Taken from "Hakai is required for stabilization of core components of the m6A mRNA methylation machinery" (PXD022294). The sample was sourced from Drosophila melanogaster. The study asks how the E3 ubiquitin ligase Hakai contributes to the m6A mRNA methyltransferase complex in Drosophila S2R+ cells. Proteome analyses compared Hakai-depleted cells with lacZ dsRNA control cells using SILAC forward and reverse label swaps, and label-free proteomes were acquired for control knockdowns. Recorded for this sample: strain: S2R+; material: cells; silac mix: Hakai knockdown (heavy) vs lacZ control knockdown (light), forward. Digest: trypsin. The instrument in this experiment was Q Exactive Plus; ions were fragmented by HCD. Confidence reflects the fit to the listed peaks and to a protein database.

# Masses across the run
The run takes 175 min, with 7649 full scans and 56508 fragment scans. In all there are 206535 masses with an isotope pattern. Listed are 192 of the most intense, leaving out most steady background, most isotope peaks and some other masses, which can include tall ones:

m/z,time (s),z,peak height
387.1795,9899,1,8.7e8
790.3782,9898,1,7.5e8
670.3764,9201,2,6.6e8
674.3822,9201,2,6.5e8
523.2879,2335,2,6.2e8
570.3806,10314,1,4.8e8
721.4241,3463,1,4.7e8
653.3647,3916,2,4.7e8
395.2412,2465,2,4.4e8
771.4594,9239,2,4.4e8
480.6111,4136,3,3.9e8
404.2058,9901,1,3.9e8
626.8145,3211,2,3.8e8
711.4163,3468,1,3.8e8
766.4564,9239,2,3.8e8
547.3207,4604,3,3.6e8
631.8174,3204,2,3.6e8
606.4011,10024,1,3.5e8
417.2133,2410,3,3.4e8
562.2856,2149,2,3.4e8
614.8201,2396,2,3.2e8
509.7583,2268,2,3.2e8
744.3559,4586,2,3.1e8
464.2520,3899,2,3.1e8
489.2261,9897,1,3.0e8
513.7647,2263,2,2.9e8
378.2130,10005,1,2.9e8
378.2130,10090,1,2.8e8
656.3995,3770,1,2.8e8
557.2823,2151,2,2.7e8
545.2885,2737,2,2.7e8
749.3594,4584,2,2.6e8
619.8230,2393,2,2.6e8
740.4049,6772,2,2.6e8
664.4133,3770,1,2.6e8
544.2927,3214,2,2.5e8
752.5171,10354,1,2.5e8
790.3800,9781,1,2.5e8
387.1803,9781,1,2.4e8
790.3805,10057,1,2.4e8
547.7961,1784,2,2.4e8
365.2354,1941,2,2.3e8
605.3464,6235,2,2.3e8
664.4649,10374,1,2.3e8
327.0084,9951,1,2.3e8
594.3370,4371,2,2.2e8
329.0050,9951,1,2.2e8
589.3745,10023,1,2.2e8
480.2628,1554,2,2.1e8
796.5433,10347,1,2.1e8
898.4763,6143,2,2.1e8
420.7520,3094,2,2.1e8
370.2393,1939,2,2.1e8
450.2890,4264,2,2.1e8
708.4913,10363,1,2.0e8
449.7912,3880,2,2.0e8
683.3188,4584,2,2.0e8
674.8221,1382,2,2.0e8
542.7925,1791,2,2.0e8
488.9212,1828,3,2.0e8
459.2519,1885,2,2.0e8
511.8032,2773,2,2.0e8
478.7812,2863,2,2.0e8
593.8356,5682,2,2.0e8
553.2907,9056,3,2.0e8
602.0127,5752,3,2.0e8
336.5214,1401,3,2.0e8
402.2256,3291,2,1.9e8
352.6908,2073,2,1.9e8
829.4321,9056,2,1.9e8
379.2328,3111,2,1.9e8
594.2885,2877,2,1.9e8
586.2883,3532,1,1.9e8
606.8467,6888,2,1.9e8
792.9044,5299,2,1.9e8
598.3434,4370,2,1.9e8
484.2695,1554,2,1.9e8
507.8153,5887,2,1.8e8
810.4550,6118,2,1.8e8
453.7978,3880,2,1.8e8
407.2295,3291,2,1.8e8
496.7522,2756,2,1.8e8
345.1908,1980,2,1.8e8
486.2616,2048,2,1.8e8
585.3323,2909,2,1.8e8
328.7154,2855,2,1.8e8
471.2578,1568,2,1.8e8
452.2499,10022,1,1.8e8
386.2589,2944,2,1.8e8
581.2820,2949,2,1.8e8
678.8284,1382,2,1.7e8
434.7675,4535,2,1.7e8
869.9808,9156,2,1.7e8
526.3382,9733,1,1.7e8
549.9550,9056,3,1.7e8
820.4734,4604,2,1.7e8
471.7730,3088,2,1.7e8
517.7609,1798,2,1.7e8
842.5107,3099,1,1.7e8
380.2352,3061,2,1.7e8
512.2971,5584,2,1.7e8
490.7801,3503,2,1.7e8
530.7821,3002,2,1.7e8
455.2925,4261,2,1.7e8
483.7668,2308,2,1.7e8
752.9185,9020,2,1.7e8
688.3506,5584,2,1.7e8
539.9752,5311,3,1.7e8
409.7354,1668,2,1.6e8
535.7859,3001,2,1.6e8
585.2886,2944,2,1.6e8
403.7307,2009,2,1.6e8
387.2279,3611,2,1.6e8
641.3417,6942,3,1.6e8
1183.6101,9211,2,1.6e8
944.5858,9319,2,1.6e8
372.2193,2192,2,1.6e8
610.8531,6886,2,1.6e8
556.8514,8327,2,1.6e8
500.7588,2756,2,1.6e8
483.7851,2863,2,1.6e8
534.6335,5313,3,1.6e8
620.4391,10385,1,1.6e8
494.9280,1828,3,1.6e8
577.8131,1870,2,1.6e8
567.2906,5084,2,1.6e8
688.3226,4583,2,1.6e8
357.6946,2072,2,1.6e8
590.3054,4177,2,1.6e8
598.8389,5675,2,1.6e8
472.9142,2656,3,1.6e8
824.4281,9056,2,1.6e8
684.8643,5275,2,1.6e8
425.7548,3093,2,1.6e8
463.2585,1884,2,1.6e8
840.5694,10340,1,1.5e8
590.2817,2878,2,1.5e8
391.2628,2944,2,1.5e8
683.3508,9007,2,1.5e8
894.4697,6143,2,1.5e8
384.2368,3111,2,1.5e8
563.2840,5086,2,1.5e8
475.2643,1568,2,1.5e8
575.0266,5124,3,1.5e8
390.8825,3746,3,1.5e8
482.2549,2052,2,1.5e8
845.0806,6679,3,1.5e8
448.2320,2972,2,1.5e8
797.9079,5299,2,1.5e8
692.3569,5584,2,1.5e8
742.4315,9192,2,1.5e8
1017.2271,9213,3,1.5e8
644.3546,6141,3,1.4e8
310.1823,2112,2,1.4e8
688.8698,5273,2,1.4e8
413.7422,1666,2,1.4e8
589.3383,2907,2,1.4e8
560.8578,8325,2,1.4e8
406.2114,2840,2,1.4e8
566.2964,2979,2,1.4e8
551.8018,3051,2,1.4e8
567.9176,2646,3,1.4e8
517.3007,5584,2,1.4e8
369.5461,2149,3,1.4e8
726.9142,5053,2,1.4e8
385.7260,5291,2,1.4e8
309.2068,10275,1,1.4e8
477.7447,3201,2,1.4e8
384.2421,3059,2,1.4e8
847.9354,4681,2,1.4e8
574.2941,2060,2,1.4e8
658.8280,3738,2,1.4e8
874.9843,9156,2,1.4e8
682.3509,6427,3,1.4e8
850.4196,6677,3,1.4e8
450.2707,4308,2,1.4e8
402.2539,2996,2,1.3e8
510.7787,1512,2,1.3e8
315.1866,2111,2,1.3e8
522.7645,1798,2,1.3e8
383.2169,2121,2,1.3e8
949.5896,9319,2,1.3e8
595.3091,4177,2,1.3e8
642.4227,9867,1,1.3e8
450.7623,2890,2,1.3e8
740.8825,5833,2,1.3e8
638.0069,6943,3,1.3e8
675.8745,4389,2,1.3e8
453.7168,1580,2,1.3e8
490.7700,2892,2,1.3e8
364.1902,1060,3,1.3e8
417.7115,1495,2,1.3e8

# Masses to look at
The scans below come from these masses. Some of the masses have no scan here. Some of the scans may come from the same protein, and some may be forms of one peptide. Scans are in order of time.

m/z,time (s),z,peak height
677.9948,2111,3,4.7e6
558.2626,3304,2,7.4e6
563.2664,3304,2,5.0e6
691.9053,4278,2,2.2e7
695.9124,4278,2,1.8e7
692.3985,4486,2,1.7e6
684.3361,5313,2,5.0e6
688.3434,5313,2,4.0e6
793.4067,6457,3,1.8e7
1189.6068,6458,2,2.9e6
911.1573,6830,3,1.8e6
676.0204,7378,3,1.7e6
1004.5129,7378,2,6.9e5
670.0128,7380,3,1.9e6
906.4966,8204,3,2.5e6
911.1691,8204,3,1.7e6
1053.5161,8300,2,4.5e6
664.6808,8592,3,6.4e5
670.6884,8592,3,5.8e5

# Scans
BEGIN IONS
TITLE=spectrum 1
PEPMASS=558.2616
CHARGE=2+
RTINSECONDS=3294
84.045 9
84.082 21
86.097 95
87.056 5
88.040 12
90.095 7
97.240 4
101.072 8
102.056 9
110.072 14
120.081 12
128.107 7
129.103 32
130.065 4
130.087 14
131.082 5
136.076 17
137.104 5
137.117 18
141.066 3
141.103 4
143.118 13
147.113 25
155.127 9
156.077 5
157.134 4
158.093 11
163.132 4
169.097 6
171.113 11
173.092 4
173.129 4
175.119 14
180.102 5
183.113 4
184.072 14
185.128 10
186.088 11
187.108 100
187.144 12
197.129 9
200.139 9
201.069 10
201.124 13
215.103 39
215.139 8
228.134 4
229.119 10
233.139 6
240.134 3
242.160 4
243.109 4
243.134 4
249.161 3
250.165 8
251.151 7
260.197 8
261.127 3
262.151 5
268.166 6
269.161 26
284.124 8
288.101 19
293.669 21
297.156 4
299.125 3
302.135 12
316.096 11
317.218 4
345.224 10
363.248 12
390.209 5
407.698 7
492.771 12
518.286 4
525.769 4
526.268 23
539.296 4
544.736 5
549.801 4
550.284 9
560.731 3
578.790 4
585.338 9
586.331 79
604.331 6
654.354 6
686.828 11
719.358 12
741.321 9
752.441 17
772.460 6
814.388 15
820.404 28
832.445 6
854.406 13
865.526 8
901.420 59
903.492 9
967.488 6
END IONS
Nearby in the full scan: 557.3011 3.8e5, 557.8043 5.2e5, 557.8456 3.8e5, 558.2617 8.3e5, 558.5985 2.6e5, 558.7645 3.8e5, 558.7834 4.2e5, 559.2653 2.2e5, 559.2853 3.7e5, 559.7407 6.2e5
Peak identities: 84.045 Q-NH3 immonium, 88.040 a1, 101.072 Q immonium, 158.093 y1-NH3, 175.119 y1, 187.108 a2, 215.103 b2, 262.151 y2, 284.124 b3-H2O, 293.669 y5²⁺, 302.135 b3, 390.209 y3, 407.698 y6²⁺, 586.331 y5, 814.388 y6, 901.420 y7
ID: DVSC[Nethylmaleimide]PVQSR, probability 0.99

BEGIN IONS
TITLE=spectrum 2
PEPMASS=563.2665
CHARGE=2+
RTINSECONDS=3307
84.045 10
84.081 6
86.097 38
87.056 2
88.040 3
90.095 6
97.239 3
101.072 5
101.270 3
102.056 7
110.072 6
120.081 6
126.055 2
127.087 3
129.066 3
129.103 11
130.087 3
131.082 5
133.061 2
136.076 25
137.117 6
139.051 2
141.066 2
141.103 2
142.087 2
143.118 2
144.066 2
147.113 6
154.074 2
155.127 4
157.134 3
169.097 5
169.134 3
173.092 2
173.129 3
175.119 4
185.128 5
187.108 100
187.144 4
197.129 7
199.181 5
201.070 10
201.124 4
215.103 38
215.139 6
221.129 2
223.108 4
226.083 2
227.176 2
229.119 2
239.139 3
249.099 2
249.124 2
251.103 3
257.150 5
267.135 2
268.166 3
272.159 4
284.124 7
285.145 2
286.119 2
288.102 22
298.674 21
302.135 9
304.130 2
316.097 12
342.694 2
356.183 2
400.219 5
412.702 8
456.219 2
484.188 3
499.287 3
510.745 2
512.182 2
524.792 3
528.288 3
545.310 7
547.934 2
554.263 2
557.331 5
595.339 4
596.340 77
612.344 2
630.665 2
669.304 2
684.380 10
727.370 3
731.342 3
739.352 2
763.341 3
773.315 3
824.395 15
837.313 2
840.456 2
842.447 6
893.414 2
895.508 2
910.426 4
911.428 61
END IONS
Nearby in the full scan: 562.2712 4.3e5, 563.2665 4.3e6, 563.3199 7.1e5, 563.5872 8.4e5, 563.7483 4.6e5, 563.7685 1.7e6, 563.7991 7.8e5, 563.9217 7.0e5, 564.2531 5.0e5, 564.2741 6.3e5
Compared with scan 1, the neutral mass is about 10.01 Da heavier. Recurring here: scan 1's b2 and b3. Shifted by that mass, divided by the ion's charge: that scan's y1 to 185.128, y2 to 272.159, y3 to 400.219, y5 to 596.340, y5²⁺ to 298.674.
Peak identities: 84.045 Q-NH3 immonium, 88.040 a1, 101.072 Q immonium, 169.134 int PV-CO, 185.128 y1, 187.108 a2, 197.129 int PV, 215.103 b2, 272.159 y2, 284.124 b3-H2O, 288.102 int SC[Nethylmaleimide]-CO, 298.674 y5²⁺, 302.135 b3, 316.097 int SC[Nethylmaleimide], 400.219 y3, 412.702 y6²⁺, 456.219 y7²⁺, 499.287 y4, 512.182 b4-H2O, 554.263 precursor-H2O²⁺, 596.340 y5, 824.395 y6, 893.414 y7-H2O, 911.428 y7
ID: DVSC[Nethylmaleimide]PVQSR[Label:13C(6)15N(4)], probability 0.99

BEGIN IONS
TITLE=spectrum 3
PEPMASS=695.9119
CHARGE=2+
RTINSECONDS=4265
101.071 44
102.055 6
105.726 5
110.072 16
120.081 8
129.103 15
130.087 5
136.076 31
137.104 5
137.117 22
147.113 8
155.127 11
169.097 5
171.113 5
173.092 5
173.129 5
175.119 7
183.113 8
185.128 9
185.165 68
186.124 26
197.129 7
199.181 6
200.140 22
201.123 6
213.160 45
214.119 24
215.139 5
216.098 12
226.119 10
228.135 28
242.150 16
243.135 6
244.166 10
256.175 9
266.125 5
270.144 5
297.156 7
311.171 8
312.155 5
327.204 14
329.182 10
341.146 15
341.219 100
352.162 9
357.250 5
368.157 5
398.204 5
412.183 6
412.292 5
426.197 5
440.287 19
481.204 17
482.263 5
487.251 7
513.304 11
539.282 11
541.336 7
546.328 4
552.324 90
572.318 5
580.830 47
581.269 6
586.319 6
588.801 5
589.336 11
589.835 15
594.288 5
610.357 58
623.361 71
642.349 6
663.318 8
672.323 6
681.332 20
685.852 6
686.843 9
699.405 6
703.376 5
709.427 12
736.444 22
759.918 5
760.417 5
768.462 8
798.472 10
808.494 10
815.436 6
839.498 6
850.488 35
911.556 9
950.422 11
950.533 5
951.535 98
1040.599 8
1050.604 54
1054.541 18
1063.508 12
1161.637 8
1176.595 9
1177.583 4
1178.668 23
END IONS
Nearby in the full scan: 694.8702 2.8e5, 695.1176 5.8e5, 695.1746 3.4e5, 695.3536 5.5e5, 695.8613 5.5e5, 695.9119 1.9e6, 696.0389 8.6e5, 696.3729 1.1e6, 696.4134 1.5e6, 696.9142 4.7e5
Peak identities: 101.071 Q immonium, 137.117 y1-H2O, 155.127 y1, 169.097 int AP, 173.092 int AT, 173.129 int VT-CO, 183.113 int VT-H2O, 185.128 int IA, 185.165 a2, 200.140 int QV-CO, 201.123 int VT, 213.160 b2, 216.098 int TN, 226.119 int PQ, 228.135 int QV, 242.150 int IQ, 256.175 y2, 297.156 int APQ, 311.171 int QVT-H2O, 329.182 int QVT, 341.219 b3, 398.204 int PQAT, 412.292 a4, 440.287 b4, 541.336 b5, 552.324 y5, 580.830 y11-H2O²⁺, 589.835 y11²⁺, 623.361 y6, 736.444 y7, 768.462 b7, 839.498 b8, 850.488 y8, 951.535 y9, 1050.604 y10, 1161.637 y11-NH3, 1178.668 y11
ID: VIQVTNIAPQATK[Label:13C(6)15N(2)], probability 0.99

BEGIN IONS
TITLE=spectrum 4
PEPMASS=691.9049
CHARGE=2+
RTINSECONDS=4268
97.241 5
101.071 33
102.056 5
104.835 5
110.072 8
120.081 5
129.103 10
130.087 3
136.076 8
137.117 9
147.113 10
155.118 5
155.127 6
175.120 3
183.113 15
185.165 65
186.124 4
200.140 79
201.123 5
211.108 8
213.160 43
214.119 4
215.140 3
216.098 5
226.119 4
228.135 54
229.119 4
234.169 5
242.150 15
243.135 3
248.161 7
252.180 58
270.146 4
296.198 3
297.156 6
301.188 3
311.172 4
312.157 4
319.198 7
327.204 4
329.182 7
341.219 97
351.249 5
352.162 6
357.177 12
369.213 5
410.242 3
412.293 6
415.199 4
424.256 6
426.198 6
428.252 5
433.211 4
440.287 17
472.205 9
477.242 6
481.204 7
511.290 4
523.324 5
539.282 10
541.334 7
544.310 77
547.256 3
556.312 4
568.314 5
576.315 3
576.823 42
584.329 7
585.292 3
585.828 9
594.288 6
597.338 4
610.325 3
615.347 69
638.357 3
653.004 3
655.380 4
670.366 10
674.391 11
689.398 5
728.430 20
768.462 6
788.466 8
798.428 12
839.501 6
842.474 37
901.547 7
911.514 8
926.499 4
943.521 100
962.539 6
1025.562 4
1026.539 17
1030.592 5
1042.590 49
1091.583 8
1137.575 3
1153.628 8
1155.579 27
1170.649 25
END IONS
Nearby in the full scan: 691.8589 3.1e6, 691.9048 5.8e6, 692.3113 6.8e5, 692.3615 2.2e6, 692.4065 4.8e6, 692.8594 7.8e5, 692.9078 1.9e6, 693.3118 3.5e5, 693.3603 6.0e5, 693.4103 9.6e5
Compared with scan 3, this peptide measures about 8.01 Da lighter. Recurring here: scan 3's b2, b3, b4, b5, b7 and b8. Moved by the same mass: that scan's y1 to 147.113, y2 to 248.161, y5 to 544.310, y6 to 615.347, y7 to 728.430.
Peak identities: 101.071 Q immonium, 129.103 y1-H2O, 130.087 y1-NH3, 147.113 y1, 183.113 int VT-H2O, 185.165 a2, 200.140 int QV-CO, 201.123 int VT, 213.160 b2, 216.098 int TN, 226.119 int PQ, 228.135 int QV, 242.150 int IQ, 248.161 y2, 297.156 int APQ, 301.188 y3-H2O, 311.172 int QVT-H2O, 319.198 y3, 329.182 int QVT, 341.219 b3, 410.242 int IAPQ, 412.293 a4, 428.252 int VTNI, 440.287 b4, 523.324 b5-H2O, 541.334 b5, 544.310 y5, 576.823 y11-H2O²⁺, 585.828 y11²⁺, 597.338 y6-H2O, 615.347 y6, 638.357 b6-NH3, 655.380 b6, 728.430 y7, 768.462 b7, 839.501 b8, 842.474 y8, 926.499 y9-NH3, 943.521 y9, 1025.562 y10-NH3, 1042.590 y10, 1153.628 y11-NH3, 1170.649 y11
ID: VIQVTNIAPQATK, probability 0.99

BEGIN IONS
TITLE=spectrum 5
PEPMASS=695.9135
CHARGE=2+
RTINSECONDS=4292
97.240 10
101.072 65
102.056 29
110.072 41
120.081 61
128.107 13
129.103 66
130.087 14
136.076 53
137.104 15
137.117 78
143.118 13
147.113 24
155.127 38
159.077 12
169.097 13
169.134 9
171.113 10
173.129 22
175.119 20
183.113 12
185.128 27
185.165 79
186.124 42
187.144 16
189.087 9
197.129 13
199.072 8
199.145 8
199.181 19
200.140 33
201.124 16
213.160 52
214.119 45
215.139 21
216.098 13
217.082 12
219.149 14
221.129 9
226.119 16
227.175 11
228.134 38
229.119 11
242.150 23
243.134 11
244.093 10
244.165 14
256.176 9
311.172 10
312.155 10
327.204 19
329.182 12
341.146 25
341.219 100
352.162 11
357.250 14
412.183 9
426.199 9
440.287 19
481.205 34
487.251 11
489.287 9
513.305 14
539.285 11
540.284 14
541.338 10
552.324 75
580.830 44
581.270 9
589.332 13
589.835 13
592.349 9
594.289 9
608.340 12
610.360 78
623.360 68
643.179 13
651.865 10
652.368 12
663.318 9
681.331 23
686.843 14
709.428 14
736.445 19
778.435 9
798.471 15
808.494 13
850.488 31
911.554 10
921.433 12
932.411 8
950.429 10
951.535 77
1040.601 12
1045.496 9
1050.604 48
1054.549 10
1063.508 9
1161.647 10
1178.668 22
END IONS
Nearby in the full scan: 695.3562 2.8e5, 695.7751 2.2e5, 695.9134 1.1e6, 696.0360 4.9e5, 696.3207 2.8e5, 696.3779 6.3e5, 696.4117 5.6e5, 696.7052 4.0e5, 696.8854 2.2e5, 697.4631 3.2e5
Same precursor as scan 3 and at about the same time. Recurring here: that scan's y5, y6, y7, y8, y9, y10, y11 and y11²⁺.
Peak identities: 101.072 Q immonium, 137.117 y1-H2O, 155.127 y1, 185.165 a2, 213.160 b2, 256.176 y2, 311.172 int QVT-H2O, 329.182 int QVT, 341.219 b3, 440.287 b4, 541.338 b5, 552.324 y5, 580.830 y11-H2O²⁺, 589.835 y11²⁺, 623.360 y6, 736.445 y7, 850.488 y8, 951.535 y9, 1050.604 y10, 1161.647 y11-NH3, 1178.668 y11
ID: VIQVTNIAPQATK[Label:13C(6)15N(2)], probability 0.99

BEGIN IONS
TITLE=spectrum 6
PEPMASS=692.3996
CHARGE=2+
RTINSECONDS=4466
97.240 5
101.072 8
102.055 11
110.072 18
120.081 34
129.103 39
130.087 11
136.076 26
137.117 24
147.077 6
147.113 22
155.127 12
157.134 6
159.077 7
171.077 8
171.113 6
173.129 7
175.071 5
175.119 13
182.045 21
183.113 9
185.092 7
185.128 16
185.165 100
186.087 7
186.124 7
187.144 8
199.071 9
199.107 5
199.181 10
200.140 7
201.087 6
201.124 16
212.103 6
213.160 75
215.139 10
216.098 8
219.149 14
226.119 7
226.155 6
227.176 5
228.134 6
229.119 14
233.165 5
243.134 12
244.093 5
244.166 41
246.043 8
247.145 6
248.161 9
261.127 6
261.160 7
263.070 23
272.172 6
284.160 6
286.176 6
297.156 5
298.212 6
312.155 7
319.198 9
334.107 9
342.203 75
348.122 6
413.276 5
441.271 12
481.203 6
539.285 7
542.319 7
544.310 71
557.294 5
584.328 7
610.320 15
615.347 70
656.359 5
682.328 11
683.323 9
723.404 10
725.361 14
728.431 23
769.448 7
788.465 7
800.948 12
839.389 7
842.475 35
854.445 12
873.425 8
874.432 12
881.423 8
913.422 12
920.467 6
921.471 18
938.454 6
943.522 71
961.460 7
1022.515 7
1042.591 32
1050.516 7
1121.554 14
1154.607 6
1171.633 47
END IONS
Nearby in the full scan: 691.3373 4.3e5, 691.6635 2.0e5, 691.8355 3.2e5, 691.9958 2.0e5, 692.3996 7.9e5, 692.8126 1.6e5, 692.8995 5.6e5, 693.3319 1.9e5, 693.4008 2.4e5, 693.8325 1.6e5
Against scan 4, the neutral mass is about 0.99 Da heavier. Recurring here: that scan's y2, y3, y5, y6, y7, y8, y9 and y10. Moved by the same mass: that scan's b3 to 342.203, b4 to 441.271, b5 to 542.319, b6 to 656.359, b7 to 769.448.
Peak identities: 101.072 Q immonium, 129.103 y1-H2O, 130.087 y1-NH3, 147.113 y1, 157.134 int IA-CO, 173.129 int VT-CO, 183.113 int VT-H2O, 185.128 int IA, 185.165 a2, 200.140 int NI-CO, 201.124 int VT, 213.160 b2, 215.139 int IQ[Deamidated]-CO, 216.098 int TN, 226.119 int PQ, 228.134 int NI, 229.119 int Q[Deamidated]V, 243.134 int IQ[Deamidated], 248.161 y2, 297.156 int APQ, 319.198 y3, 342.203 b3, 413.276 a4, 441.271 b4, 542.319 b5, 544.310 y5, 615.347 y6, 656.359 b6, 728.431 y7, 769.448 b7, 842.475 y8, 943.522 y9, 1042.591 y10, 1154.607 y11-NH3, 1171.633 y11
ID: VIQ[Deamidated]VTNIAPQATK, probability 0.99

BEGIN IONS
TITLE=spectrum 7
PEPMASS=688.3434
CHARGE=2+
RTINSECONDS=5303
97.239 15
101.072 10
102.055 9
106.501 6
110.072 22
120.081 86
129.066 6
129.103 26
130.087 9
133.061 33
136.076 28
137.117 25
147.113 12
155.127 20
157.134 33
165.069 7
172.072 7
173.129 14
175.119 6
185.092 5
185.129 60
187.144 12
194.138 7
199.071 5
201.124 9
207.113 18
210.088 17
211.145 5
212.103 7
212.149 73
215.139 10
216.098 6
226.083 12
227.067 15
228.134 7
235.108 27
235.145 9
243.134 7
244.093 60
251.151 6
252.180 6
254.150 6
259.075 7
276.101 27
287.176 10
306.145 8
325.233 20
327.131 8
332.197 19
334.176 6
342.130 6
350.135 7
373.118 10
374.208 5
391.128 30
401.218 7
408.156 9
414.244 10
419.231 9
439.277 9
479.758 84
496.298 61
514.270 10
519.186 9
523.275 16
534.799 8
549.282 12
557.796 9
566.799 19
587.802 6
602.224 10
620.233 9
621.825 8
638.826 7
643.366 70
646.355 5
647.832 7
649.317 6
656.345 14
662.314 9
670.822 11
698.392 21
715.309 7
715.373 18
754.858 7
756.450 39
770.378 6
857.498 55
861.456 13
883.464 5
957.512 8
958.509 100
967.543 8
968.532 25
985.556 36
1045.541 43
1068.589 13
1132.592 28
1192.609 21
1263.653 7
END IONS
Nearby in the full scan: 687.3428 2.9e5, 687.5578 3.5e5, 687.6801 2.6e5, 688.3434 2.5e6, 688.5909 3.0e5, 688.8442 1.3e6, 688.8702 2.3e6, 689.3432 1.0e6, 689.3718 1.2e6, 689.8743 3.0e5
Peak identities: 101.072 Q immonium, 120.081 F immonium, 137.117 y1-H2O, 155.127 y1, 172.072 int GN, 187.144 int TL-CO, 194.138 y2-H2O, 212.149 y2, 215.139 int TL, 216.098 a2, 226.083 b2-H2O, 227.067 b2-NH3, 228.134 int NI, 244.093 b2, 276.101 int QM[Oxidation], 325.233 y3, 327.131 b3-CH4SO, 373.118 b3-H2O, 391.128 b3, 419.231 int TLFG, 439.277 y4, 496.298 y5, 519.186 b4, 534.799 y10-CH4SO²⁺, 557.796 y10-H2O²⁺, 566.799 y10²⁺, 602.224 b5-H2O, 620.233 b5, 621.825 y11-H2O²⁺, 643.366 y6, 656.345 precursor-CH4SO²⁺, 715.309 b6-H2O, 756.450 y7, 857.498 y8, 967.543 y9-H2O, 968.532 y9-NH3, 985.556 y9, 1068.589 y10-CH4SO, 1132.592 y10
ID: DQM[Oxidation]QTLFGNIGK[Label:13C(6)15N(2)], probability 0.99

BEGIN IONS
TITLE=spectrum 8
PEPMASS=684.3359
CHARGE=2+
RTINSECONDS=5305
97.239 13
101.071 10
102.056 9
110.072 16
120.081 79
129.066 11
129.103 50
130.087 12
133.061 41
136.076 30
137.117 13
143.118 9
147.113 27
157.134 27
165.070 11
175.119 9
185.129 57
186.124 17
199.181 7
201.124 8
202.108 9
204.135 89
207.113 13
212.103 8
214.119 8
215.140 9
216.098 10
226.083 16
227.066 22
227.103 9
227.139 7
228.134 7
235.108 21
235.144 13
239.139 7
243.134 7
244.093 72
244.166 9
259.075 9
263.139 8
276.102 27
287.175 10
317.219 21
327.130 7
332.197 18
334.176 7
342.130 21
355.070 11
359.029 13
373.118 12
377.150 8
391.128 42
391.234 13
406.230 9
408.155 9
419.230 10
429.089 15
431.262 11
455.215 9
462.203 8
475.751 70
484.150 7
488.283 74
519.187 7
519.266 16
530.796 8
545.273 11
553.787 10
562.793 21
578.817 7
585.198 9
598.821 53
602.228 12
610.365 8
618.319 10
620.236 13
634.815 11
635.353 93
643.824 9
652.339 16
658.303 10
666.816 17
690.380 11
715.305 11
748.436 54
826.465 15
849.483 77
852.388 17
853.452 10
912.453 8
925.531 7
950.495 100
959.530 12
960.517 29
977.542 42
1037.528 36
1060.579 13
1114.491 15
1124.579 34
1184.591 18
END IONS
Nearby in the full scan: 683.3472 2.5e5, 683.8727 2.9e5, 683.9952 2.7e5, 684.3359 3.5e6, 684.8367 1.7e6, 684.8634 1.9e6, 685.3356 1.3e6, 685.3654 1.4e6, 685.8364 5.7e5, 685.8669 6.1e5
Relative to scan 7, this peptide measures about 8.01 Da lighter. Recurring here: scan 7's b2, b3, b4 and b5. Shifted by that mass: that scan's y1 to 147.113, y2 to 204.135, y3 to 317.219, y4 to 431.262, y5 to 488.283.
Peak identities: 101.071 Q immonium, 120.081 F immonium, 129.103 y1-H2O, 130.087 y1-NH3, 147.113 y1, 186.124 y2-H2O, 204.135 y2, 215.140 int TL, 216.098 a2, 226.083 b2-H2O, 227.066 b2-NH3, 228.134 int NI, 244.093 b2, 276.102 int QM[Oxidation], 317.219 y3, 327.130 b3-CH4SO, 373.118 b3-H2O, 377.150 int M[Oxidation]QT, 391.128 b3, 431.262 y4, 488.283 y5, 519.187 b4, 530.796 y10-CH4SO²⁺, 553.787 y10-H2O²⁺, 562.793 y10²⁺, 602.228 b5-H2O, 618.319 y6-NH3, 620.236 b5, 635.353 y6, 652.339 precursor-CH4SO²⁺, 715.305 b6-H2O, 748.436 y7, 849.483 y8, 959.530 y9-H2O, 960.517 y9-NH3, 977.542 y9, 1060.579 y10-CH4SO, 1124.579 y10
ID: DQM[Oxidation]QTLFGNIGK, probability 0.99
Probably co-isolated: IAFSPYGNITSAK/2 at m/z 684.86, with 185.129 b2, 332.197 b3, 406.230 y4, 419.230 b4, 690.380 y7, 950.495 y9, 1037.528 y10, 1184.591 y11

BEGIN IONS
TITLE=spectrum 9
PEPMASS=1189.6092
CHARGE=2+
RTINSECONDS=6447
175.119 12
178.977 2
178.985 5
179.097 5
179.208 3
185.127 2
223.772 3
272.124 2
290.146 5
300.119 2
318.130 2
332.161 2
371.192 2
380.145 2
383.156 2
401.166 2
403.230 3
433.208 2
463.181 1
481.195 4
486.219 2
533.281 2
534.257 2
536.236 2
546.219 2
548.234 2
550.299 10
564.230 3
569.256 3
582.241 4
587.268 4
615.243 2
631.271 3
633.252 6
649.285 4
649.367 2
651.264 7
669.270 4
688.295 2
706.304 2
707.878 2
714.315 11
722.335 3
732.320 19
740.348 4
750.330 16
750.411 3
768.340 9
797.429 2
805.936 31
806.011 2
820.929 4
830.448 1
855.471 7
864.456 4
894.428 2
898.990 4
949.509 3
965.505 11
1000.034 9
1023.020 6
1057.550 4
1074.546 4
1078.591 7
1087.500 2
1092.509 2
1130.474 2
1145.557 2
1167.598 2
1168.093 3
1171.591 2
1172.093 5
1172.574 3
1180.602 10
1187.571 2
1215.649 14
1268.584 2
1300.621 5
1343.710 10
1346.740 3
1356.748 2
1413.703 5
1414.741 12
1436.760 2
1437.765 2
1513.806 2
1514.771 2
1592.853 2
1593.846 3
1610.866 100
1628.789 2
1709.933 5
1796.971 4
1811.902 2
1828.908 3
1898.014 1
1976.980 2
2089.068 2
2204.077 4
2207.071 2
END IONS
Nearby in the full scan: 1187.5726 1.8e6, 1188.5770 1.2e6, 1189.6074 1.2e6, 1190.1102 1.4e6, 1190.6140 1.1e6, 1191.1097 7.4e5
Peak identities: 175.119 y1, 290.146 y2, 300.119 int TDT-H2O, 318.130 int TDT, 380.145 b3, 403.230 y3, 463.181 b4-H2O, 481.195 b4, 533.281 int PVAQH, 550.299 y4, 564.230 b5-H2O, 582.241 b5, 649.367 y5, 651.264 b6-H2O, 669.270 b6, 707.878 y12²⁺, 740.348 a7, 750.330 b7-H2O, 750.411 y6, 768.340 b7, 797.429 y14-NH3²⁺, 805.936 y14²⁺, 855.471 y15²⁺, 864.456 y7, 898.990 y16²⁺, 949.509 y17²⁺, 965.505 y8, 1000.034 y18²⁺, 1057.550 y19²⁺, 1078.591 y9, 1145.557 b11-H2O, 1180.602 precursor-H2O²⁺, 1215.649 y10, 1300.621 b12, 1343.710 y11, 1413.703 b13, 1414.741 y12, 1513.806 y13, 1592.853 y14-H2O, 1593.846 y14-NH3, 1610.866 y14, 1628.789 b15, 1709.933 y15, 1796.971 y16, 1828.908 b17, 1898.014 y17, 2089.068 b19, 2204.077 b20
ID: YTDTTSVPVAQHLTNTVFIDR, probability 0.99

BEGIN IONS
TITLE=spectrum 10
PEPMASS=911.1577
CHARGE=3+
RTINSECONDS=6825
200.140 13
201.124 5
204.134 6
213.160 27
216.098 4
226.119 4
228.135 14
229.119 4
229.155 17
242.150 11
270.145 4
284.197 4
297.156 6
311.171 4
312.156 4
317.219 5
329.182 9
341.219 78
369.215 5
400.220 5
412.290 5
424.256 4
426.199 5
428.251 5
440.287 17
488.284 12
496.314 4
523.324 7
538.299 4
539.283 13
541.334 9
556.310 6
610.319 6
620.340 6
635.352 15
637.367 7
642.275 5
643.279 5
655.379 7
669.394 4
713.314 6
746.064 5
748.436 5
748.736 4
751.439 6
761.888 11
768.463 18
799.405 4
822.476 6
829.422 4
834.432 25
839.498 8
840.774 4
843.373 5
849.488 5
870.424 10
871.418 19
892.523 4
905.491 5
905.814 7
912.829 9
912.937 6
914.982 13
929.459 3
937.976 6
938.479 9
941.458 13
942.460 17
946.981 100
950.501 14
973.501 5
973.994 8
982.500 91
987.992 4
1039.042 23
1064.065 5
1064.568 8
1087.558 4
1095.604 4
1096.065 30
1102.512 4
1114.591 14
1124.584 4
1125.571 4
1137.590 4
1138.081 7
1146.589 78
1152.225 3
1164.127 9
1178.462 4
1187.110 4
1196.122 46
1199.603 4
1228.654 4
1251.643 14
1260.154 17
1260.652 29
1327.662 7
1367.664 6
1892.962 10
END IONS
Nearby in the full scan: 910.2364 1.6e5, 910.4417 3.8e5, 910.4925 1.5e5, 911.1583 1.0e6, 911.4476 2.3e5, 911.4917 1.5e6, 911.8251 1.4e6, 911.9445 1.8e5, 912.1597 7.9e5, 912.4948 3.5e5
Compared with scan 8, the neutral mass is about 1363.79 Da heavier. Recurring here: scan 8's y2, y3, y5, y6, y7, y8 and y10.
Peak identities: 200.140 int QV-CO, 201.124 int VT, 204.134 y2, 213.160 b2, 216.098 int TN, 226.119 int PQ, 228.135 int QV, 242.150 int IQ, 297.156 int APQ, 311.171 int QVT-H2O, 317.219 y3, 329.182 int QVT, 341.219 b3, 400.220 int TNIA, 412.290 a4, 428.251 int VTNI, 440.287 b4, 488.284 y5, 523.324 b5-H2O, 541.334 b5, 635.352 y6, 637.367 b6-H2O, 655.379 b6, 748.436 y7, 751.439 b7-NH3, 768.463 b7, 822.476 b8-NH3, 834.432 y15²⁺, 839.498 b8, 849.488 y8, 914.982 y17-CH4SO²⁺, 937.976 y17-H2O²⁺, 938.479 y17-H2O²⁺ M+1, 946.981 y17²⁺, 950.501 y18-CH4SO²⁺, 973.501 y18-H2O²⁺, 973.994 y18-NH3²⁺, 982.500 y18²⁺, 1039.042 y19²⁺, 1064.065 y20-CH4SO²⁺, 1064.568 y20-CH4SO²⁺ M+1, 1087.558 y20-NH3²⁺, 1096.065 y20²⁺, 1114.591 y21-CH4SO²⁺, 1124.584 y10, 1137.590 y21-H2O²⁺, 1138.081 y21-NH3²⁺, 1146.589 y21²⁺, 1164.127 y22-CH4SO²⁺, 1187.110 y22-H2O²⁺, 1196.122 y22²⁺, 1199.603 b22-NH3²⁺, 1251.643 y23-NH3²⁺, 1260.154 y23²⁺, 1260.652 y23²⁺ M+1, 1367.664 y12, 1892.962 y17
ID: VIQVTNIAPQATKDQM[Oxidation]QTLFGNIGK, probability 0.99

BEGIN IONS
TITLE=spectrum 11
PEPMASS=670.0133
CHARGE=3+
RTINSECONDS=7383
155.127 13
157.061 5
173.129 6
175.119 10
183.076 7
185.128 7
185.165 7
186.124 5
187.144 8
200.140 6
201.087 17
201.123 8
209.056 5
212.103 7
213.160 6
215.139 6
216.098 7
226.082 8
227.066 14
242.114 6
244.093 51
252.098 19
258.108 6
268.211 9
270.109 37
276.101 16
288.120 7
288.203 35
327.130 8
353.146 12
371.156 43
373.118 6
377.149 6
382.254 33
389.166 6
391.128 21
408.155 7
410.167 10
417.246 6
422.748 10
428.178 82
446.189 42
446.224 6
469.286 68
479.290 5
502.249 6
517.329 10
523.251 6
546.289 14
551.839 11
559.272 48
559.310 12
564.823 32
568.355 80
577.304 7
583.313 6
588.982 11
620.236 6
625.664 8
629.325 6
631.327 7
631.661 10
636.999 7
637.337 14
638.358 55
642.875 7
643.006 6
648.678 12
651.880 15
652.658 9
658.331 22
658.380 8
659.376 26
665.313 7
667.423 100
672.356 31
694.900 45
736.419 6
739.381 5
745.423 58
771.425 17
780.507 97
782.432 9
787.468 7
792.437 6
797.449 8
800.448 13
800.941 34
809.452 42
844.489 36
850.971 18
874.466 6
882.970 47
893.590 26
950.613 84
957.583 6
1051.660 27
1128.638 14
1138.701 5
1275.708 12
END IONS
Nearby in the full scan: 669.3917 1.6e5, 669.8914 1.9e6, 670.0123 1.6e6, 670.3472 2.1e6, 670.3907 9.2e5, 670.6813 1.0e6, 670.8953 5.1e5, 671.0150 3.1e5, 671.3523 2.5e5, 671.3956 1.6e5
Against scan 8, the neutral mass is about 640.36 Da heavier. Shared peaks include that scan's b2, b3 and b5. Shifted by that mass, divided by the ion's charge: that scan's y1 to 787.468 (y6 here), y2 to 844.489 (y7 here), y5 to 1128.638 (y10 here), y6 to 1275.708 (y11 here), y10²⁺ to 882.970 (y15²⁺ here).
Peak identities: 175.119 y1, 216.098 a2, 226.082 b2-H2O, 227.066 b2-NH3, 244.093 b2, 288.203 y2, 327.130 b3-CH4SO, 373.118 b3-H2O, 377.149 int M[Oxidation]QT, 391.128 b3, 417.246 y3, 422.748 y7²⁺, 479.290 y8²⁺, 546.289 y4, 564.823 y10²⁺, 588.982 y15³⁺, 620.236 b5, 638.358 y11²⁺, 648.678 precursor-CH4SO³⁺, 659.376 y5, 694.900 y12²⁺, 736.419 y13-H2O²⁺, 745.423 y13²⁺, 787.468 y6, 800.448 y14-H2O²⁺, 800.941 y14-NH3²⁺, 809.452 y14²⁺, 844.489 y7, 850.971 y15-CH4SO²⁺, 882.970 y15²⁺, 1128.638 y10, 1275.708 y11
ID: DQM[Oxidation]QTLFGNIGKIEEIR, probability 0.99

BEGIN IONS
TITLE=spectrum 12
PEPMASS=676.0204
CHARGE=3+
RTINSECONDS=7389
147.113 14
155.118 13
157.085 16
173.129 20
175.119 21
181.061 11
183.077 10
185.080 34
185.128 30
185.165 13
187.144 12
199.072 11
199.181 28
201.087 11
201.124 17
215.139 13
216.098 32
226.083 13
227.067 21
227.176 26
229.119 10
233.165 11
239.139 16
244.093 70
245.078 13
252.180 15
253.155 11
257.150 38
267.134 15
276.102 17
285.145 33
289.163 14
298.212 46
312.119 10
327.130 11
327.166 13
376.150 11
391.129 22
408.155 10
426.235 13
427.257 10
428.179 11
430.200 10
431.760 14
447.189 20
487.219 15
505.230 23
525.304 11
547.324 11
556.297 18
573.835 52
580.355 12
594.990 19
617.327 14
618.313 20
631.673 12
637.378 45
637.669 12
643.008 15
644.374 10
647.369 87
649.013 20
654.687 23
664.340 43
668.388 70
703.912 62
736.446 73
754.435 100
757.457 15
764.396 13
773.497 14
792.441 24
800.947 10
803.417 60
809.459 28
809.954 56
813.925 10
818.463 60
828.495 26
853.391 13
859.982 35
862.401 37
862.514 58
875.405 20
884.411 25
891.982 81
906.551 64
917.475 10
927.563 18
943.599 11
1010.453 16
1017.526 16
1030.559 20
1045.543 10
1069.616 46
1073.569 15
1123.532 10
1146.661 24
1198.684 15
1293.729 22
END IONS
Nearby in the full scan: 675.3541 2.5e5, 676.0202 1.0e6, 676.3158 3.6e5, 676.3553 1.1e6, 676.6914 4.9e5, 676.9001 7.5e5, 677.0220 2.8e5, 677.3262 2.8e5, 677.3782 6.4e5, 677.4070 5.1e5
Against scan 11, the neutral mass is about 18.02 Da heavier. Recurring here: that scan's b2 and b3. Shifted by that mass, divided by the ion's charge: that scan's y7 to 862.514, y7²⁺ to 431.760, y10 to 1146.661, y10²⁺ to 573.835, y11 to 1293.729.
Peak identities: 185.128 y1, 216.098 a2, 226.083 b2-H2O, 227.067 b2-NH3, 244.093 b2, 298.212 y2, 327.130 b3-CH4SO, 391.129 b3, 427.257 y3, 431.760 y7²⁺, 556.297 y4, 573.835 y10²⁺, 594.990 y15³⁺, 647.369 y11²⁺, 654.687 precursor-CH4SO³⁺, 703.912 y12²⁺, 754.435 y13²⁺, 809.459 y14-H2O²⁺, 809.954 y14-NH3²⁺, 818.463 y14²⁺, 859.982 y15-CH4SO²⁺, 862.514 y7, 891.982 y15²⁺, 1146.661 y10, 1293.729 y11
ID: DQM[Oxidation]QTLFGNIGK[Label:13C(6)15N(2)]IEEIR[Label:13C(6)15N(4)], probability 0.99

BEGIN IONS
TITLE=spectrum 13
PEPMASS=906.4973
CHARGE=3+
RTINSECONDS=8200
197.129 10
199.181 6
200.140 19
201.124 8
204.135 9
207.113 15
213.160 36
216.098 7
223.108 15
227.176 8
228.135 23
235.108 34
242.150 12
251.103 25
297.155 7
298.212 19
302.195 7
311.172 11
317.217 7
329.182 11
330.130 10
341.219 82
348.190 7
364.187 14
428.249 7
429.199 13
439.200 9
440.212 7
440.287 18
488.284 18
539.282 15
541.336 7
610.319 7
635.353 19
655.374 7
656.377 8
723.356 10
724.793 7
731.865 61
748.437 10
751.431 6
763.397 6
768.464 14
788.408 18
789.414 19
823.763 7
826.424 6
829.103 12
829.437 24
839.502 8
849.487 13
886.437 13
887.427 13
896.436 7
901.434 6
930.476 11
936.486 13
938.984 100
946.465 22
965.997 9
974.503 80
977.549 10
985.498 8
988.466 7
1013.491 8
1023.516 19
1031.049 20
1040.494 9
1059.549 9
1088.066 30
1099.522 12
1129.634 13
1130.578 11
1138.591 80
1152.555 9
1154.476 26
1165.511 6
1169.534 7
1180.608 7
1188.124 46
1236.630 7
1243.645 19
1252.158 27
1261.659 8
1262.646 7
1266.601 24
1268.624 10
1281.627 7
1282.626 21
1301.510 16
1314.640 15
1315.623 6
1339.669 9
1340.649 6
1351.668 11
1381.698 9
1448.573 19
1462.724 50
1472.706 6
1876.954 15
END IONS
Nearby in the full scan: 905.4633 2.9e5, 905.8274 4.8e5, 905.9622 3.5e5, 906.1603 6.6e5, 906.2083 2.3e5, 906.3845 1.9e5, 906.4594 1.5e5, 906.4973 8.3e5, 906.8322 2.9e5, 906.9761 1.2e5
Peak identities: 200.140 int QV-CO, 201.124 int VT, 204.135 y2, 213.160 b2, 216.098 int TN, 228.135 int QV, 242.150 int IQ, 297.155 int APQ, 311.172 int QVT-H2O, 317.217 y3, 329.182 int QVT, 341.219 b3, 428.249 int VTNI, 440.287 b4, 488.284 y5, 541.336 b5, 635.353 y6, 655.374 b6, 656.377 b6 M+1, 731.865 y13-NH3²⁺, 748.437 y7, 751.431 b7-NH3, 768.464 b7, 826.424 y15²⁺, 839.502 b8, 849.487 y8, 930.476 y17-NH3²⁺, 938.984 y17²⁺, 965.997 y18-NH3²⁺, 974.503 y18²⁺, 977.549 y9, 1031.049 y19²⁺, 1088.066 y20²⁺, 1138.591 y21²⁺, 1188.124 y22²⁺, 1243.645 y23-NH3²⁺, 1252.158 y23²⁺, 1351.668 y12, 1876.954 y17
ID: VIQVTNIAPQATKDQMQTLFGNIGK with an M+2 precursor, probability 0.99

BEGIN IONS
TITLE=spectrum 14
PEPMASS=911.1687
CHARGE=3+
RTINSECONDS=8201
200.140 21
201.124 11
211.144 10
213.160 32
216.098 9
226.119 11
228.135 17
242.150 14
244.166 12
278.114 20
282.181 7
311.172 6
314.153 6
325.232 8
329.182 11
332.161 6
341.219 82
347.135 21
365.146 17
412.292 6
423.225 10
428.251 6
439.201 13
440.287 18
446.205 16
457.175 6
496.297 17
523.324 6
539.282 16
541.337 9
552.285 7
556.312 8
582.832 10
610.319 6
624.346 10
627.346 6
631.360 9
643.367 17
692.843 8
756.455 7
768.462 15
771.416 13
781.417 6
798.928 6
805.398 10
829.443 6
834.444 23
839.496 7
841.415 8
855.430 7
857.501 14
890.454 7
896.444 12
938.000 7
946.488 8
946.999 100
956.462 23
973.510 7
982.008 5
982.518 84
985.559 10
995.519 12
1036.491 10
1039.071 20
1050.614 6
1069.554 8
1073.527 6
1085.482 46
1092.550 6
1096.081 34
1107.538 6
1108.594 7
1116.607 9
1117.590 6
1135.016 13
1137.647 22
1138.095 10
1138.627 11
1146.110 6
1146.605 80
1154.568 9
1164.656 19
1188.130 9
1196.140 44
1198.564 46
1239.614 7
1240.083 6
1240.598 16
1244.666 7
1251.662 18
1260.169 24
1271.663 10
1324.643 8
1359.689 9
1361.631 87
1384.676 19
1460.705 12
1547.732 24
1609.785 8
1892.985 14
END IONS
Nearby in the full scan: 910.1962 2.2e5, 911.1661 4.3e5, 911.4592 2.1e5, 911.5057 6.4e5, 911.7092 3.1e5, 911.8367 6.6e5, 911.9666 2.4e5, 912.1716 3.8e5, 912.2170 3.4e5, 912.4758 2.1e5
Compared with scan 5, the neutral mass is about 1340.67 Da heavier. Recurring here: that scan's b2, b3, b4 and b5. Shifted by that mass, divided by the ion's charge: that scan's y5 to 1892.985 (y17 here), y11²⁺ to 1260.169 (y23²⁺ here).
Peak identities: 200.140 int QV-CO, 201.124 int VT, 213.160 b2, 216.098 int TN, 226.119 int PQ, 228.135 int QV, 242.150 int IQ, 282.181 int IAP, 311.172 int QVT-H2O, 325.232 y3, 329.182 int QVT, 341.219 b3, 412.292 a4, 428.251 int VTNI, 440.287 b4, 496.297 y5, 523.324 b5-H2O, 541.337 b5, 643.367 y6, 756.455 y7, 768.462 b7, 798.928 y14²⁺, 834.444 y15²⁺, 839.496 b8, 857.501 y8, 938.000 b17²⁺, 946.999 y17²⁺, 973.510 y18-H2O²⁺, 982.518 y18²⁺, 985.559 y9, 1096.081 y20²⁺, 1116.607 y10, 1138.095 b21-H2O²⁺, 1146.605 y21²⁺, 1196.140 y22²⁺, 1244.666 y11, 1251.662 b23-H2O²⁺, 1260.169 y23²⁺, 1359.689 y12, 1892.985 y17
ID: VIQVTNIAPQATK[Label:13C(6)15N(2)]DQMQTLFGNIGK[Label:13C(6)15N(2)], probability 0.99

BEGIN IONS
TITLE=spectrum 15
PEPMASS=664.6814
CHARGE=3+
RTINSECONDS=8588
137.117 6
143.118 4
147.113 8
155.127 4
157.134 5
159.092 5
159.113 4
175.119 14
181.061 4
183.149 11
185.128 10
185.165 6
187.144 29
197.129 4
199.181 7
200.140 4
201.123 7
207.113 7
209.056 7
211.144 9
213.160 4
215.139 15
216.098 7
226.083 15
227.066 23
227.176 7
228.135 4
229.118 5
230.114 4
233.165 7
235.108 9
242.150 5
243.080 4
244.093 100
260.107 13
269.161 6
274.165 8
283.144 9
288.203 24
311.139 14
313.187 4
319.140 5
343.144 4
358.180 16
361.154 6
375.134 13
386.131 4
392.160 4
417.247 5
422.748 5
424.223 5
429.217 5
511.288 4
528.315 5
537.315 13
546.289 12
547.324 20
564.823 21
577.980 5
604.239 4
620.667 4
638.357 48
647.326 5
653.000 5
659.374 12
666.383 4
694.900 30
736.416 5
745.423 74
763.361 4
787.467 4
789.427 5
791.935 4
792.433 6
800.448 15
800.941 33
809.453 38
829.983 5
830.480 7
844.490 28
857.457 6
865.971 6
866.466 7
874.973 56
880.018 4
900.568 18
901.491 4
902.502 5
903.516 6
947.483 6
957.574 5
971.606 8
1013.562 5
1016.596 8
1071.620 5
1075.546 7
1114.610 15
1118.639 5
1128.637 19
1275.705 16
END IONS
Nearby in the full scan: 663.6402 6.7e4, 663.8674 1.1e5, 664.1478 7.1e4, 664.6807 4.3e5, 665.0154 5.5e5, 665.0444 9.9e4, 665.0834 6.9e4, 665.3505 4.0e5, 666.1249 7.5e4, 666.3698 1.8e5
Against scan 11, this peptide measures about 16.00 Da lighter. Shared peaks include that scan's y7²⁺, y10, y10²⁺, y11, y11²⁺, y12²⁺, y13²⁺ and y14²⁺. Moved by the same mass, divided by the ion's charge: scan 11's b3 to 375.134, b5 to 604.239, y15²⁺ to 874.973.
Peak identities: 175.119 y1, 187.144 int TL-CO, 197.129 int TL-H2O, 200.140 int NI-CO, 215.139 int TL, 216.098 a2, 226.083 b2-H2O, 227.066 b2-NH3, 228.135 int NI, 230.114 int QT, 244.093 b2, 260.107 int QM, 288.203 y2, 319.140 int FGN, 343.144 int MQT-H2O, 361.154 int MQT, 375.134 b3, 417.247 y3, 422.748 y7²⁺, 546.289 y4, 564.823 y10²⁺, 604.239 b5, 638.357 y11²⁺, 659.374 y5, 694.900 y12²⁺, 736.416 y13-H2O²⁺, 745.423 y13²⁺, 787.467 y6, 800.448 y14-H2O²⁺, 800.941 y14-NH3²⁺, 809.453 y14²⁺, 844.490 y7, 865.971 y15-H2O²⁺, 866.466 y15-NH3²⁺, 874.973 y15²⁺, 957.574 y8, 1071.620 y9, 1128.637 y10, 1275.705 y11
ID: DQMQTLFGNIGKIEEIR, probability 0.99

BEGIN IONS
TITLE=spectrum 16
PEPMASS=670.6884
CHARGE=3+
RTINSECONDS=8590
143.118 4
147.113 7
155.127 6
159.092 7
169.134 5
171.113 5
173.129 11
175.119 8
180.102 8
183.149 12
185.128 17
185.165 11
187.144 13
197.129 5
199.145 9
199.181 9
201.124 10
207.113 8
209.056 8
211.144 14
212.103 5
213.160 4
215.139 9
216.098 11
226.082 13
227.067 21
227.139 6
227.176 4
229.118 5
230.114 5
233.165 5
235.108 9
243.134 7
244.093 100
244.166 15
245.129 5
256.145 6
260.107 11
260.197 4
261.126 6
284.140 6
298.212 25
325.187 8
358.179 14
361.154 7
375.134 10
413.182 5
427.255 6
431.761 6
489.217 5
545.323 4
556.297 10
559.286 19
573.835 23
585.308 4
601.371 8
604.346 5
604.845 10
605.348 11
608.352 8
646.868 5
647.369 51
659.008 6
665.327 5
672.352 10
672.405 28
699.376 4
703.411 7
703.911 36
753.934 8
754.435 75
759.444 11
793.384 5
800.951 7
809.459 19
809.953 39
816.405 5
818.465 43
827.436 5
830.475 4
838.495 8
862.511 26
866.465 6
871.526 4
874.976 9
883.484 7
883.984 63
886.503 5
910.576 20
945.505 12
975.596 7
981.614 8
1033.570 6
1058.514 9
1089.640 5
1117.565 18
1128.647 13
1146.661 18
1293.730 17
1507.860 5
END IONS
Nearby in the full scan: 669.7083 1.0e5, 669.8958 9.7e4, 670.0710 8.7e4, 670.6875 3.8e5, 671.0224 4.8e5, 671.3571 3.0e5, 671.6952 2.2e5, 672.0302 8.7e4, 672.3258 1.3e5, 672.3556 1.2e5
Compared with scan 12, the neutral mass is about 16.00 Da lighter. Recurring here: scan 12's y7²⁺, y10, y10²⁺, y11, y11²⁺, y12²⁺, y13²⁺ and y14²⁺. Moved by the same mass, divided by the ion's charge: scan 12's b3 to 375.134, y15²⁺ to 883.984.
Peak identities: 143.118 int IG-CO, 171.113 int IG, 185.128 y1, 187.144 int TL-CO, 197.129 int TL-H2O, 212.103 int QT-H2O, 215.139 int TL, 216.098 a2, 226.082 b2-H2O, 227.067 b2-NH3, 230.114 int QT, 243.134 int IE, 244.093 b2, 260.107 int QM, 298.212 y2, 361.154 int MQT, 375.134 b3, 427.255 y3, 431.761 y7²⁺, 489.217 int QMQT, 545.323 y9²⁺, 556.297 y4, 573.835 y10²⁺, 647.369 y11²⁺, 703.911 y12²⁺, 754.435 y13²⁺, 809.459 y14-H2O²⁺, 809.953 y14-NH3²⁺, 818.465 y14²⁺, 862.511 y7, 874.976 y15-H2O²⁺, 883.984 y15²⁺, 975.596 y8, 1089.640 y9, 1128.647 y10-H2O, 1146.661 y10, 1293.730 y11, 1507.860 y13
ID: DQMQTLFGNIGK[Label:13C(6)15N(2)]IEEIR[Label:13C(6)15N(4)], probability 0.99

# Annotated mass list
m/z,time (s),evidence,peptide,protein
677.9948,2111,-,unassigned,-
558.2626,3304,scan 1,DVSC[Nethylmaleimide]PVQSR,Srp54
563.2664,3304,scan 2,DVSC[Nethylmaleimide]PVQSR[Label:13C(6)15N(4)],Srp54
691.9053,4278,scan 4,VIQVTNIAPQATK,Srp54
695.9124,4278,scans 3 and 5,VIQVTNIAPQATK[Label:13C(6)15N(2)],Srp54
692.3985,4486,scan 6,VIQ[Deamidated]VTNIAPQATK,Srp54
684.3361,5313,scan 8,DQM[Oxidation]QTLFGNIGK,Srp54
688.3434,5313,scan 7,DQM[Oxidation]QTLFGNIGK[Label:13C(6)15N(2)],Srp54
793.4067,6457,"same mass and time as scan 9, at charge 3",YTDTTSVPVAQHLTNTVFIDR,Srp54
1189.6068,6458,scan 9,YTDTTSVPVAQHLTNTVFIDR,Srp54
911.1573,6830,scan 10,VIQVTNIAPQATKDQM[Oxidation]QTLFGNIGK,Srp54
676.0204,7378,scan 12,DQM[Oxidation]QTLFGNIGK[Label:13C(6)15N(2)]IEEIR[Label:13C(6)15N(4)],Srp54
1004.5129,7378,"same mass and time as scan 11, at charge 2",DQM[Oxidation]QTLFGNIGKIEEIR,Srp54
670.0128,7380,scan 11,DQM[Oxidation]QTLFGNIGKIEEIR,Srp54
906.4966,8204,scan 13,VIQVTNIAPQATKDQMQTLFGNIGK with an M+2 precursor,Srp54
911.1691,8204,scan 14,VIQVTNIAPQATK[Label:13C(6)15N(2)]DQMQTLFGNIGK[Label:13C(6)15N(2)],Srp54
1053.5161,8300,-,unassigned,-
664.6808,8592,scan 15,DQMQTLFGNIGKIEEIR,Srp54
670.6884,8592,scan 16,DQMQTLFGNIGK[Label:13C(6)15N(2)]IEEIR[Label:13C(6)15N(4)],Srp54

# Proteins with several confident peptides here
- Scans 1, 2, 3, 4, 5, 6, 7, 8, 9, 10, 11, 12, 13, 14, 15 and 16: 6 peptides of Splicing factor SRp54 (Srp54, O61646). These scans cover residues 9-38, 45-53 and 59-79 of its 513 residues.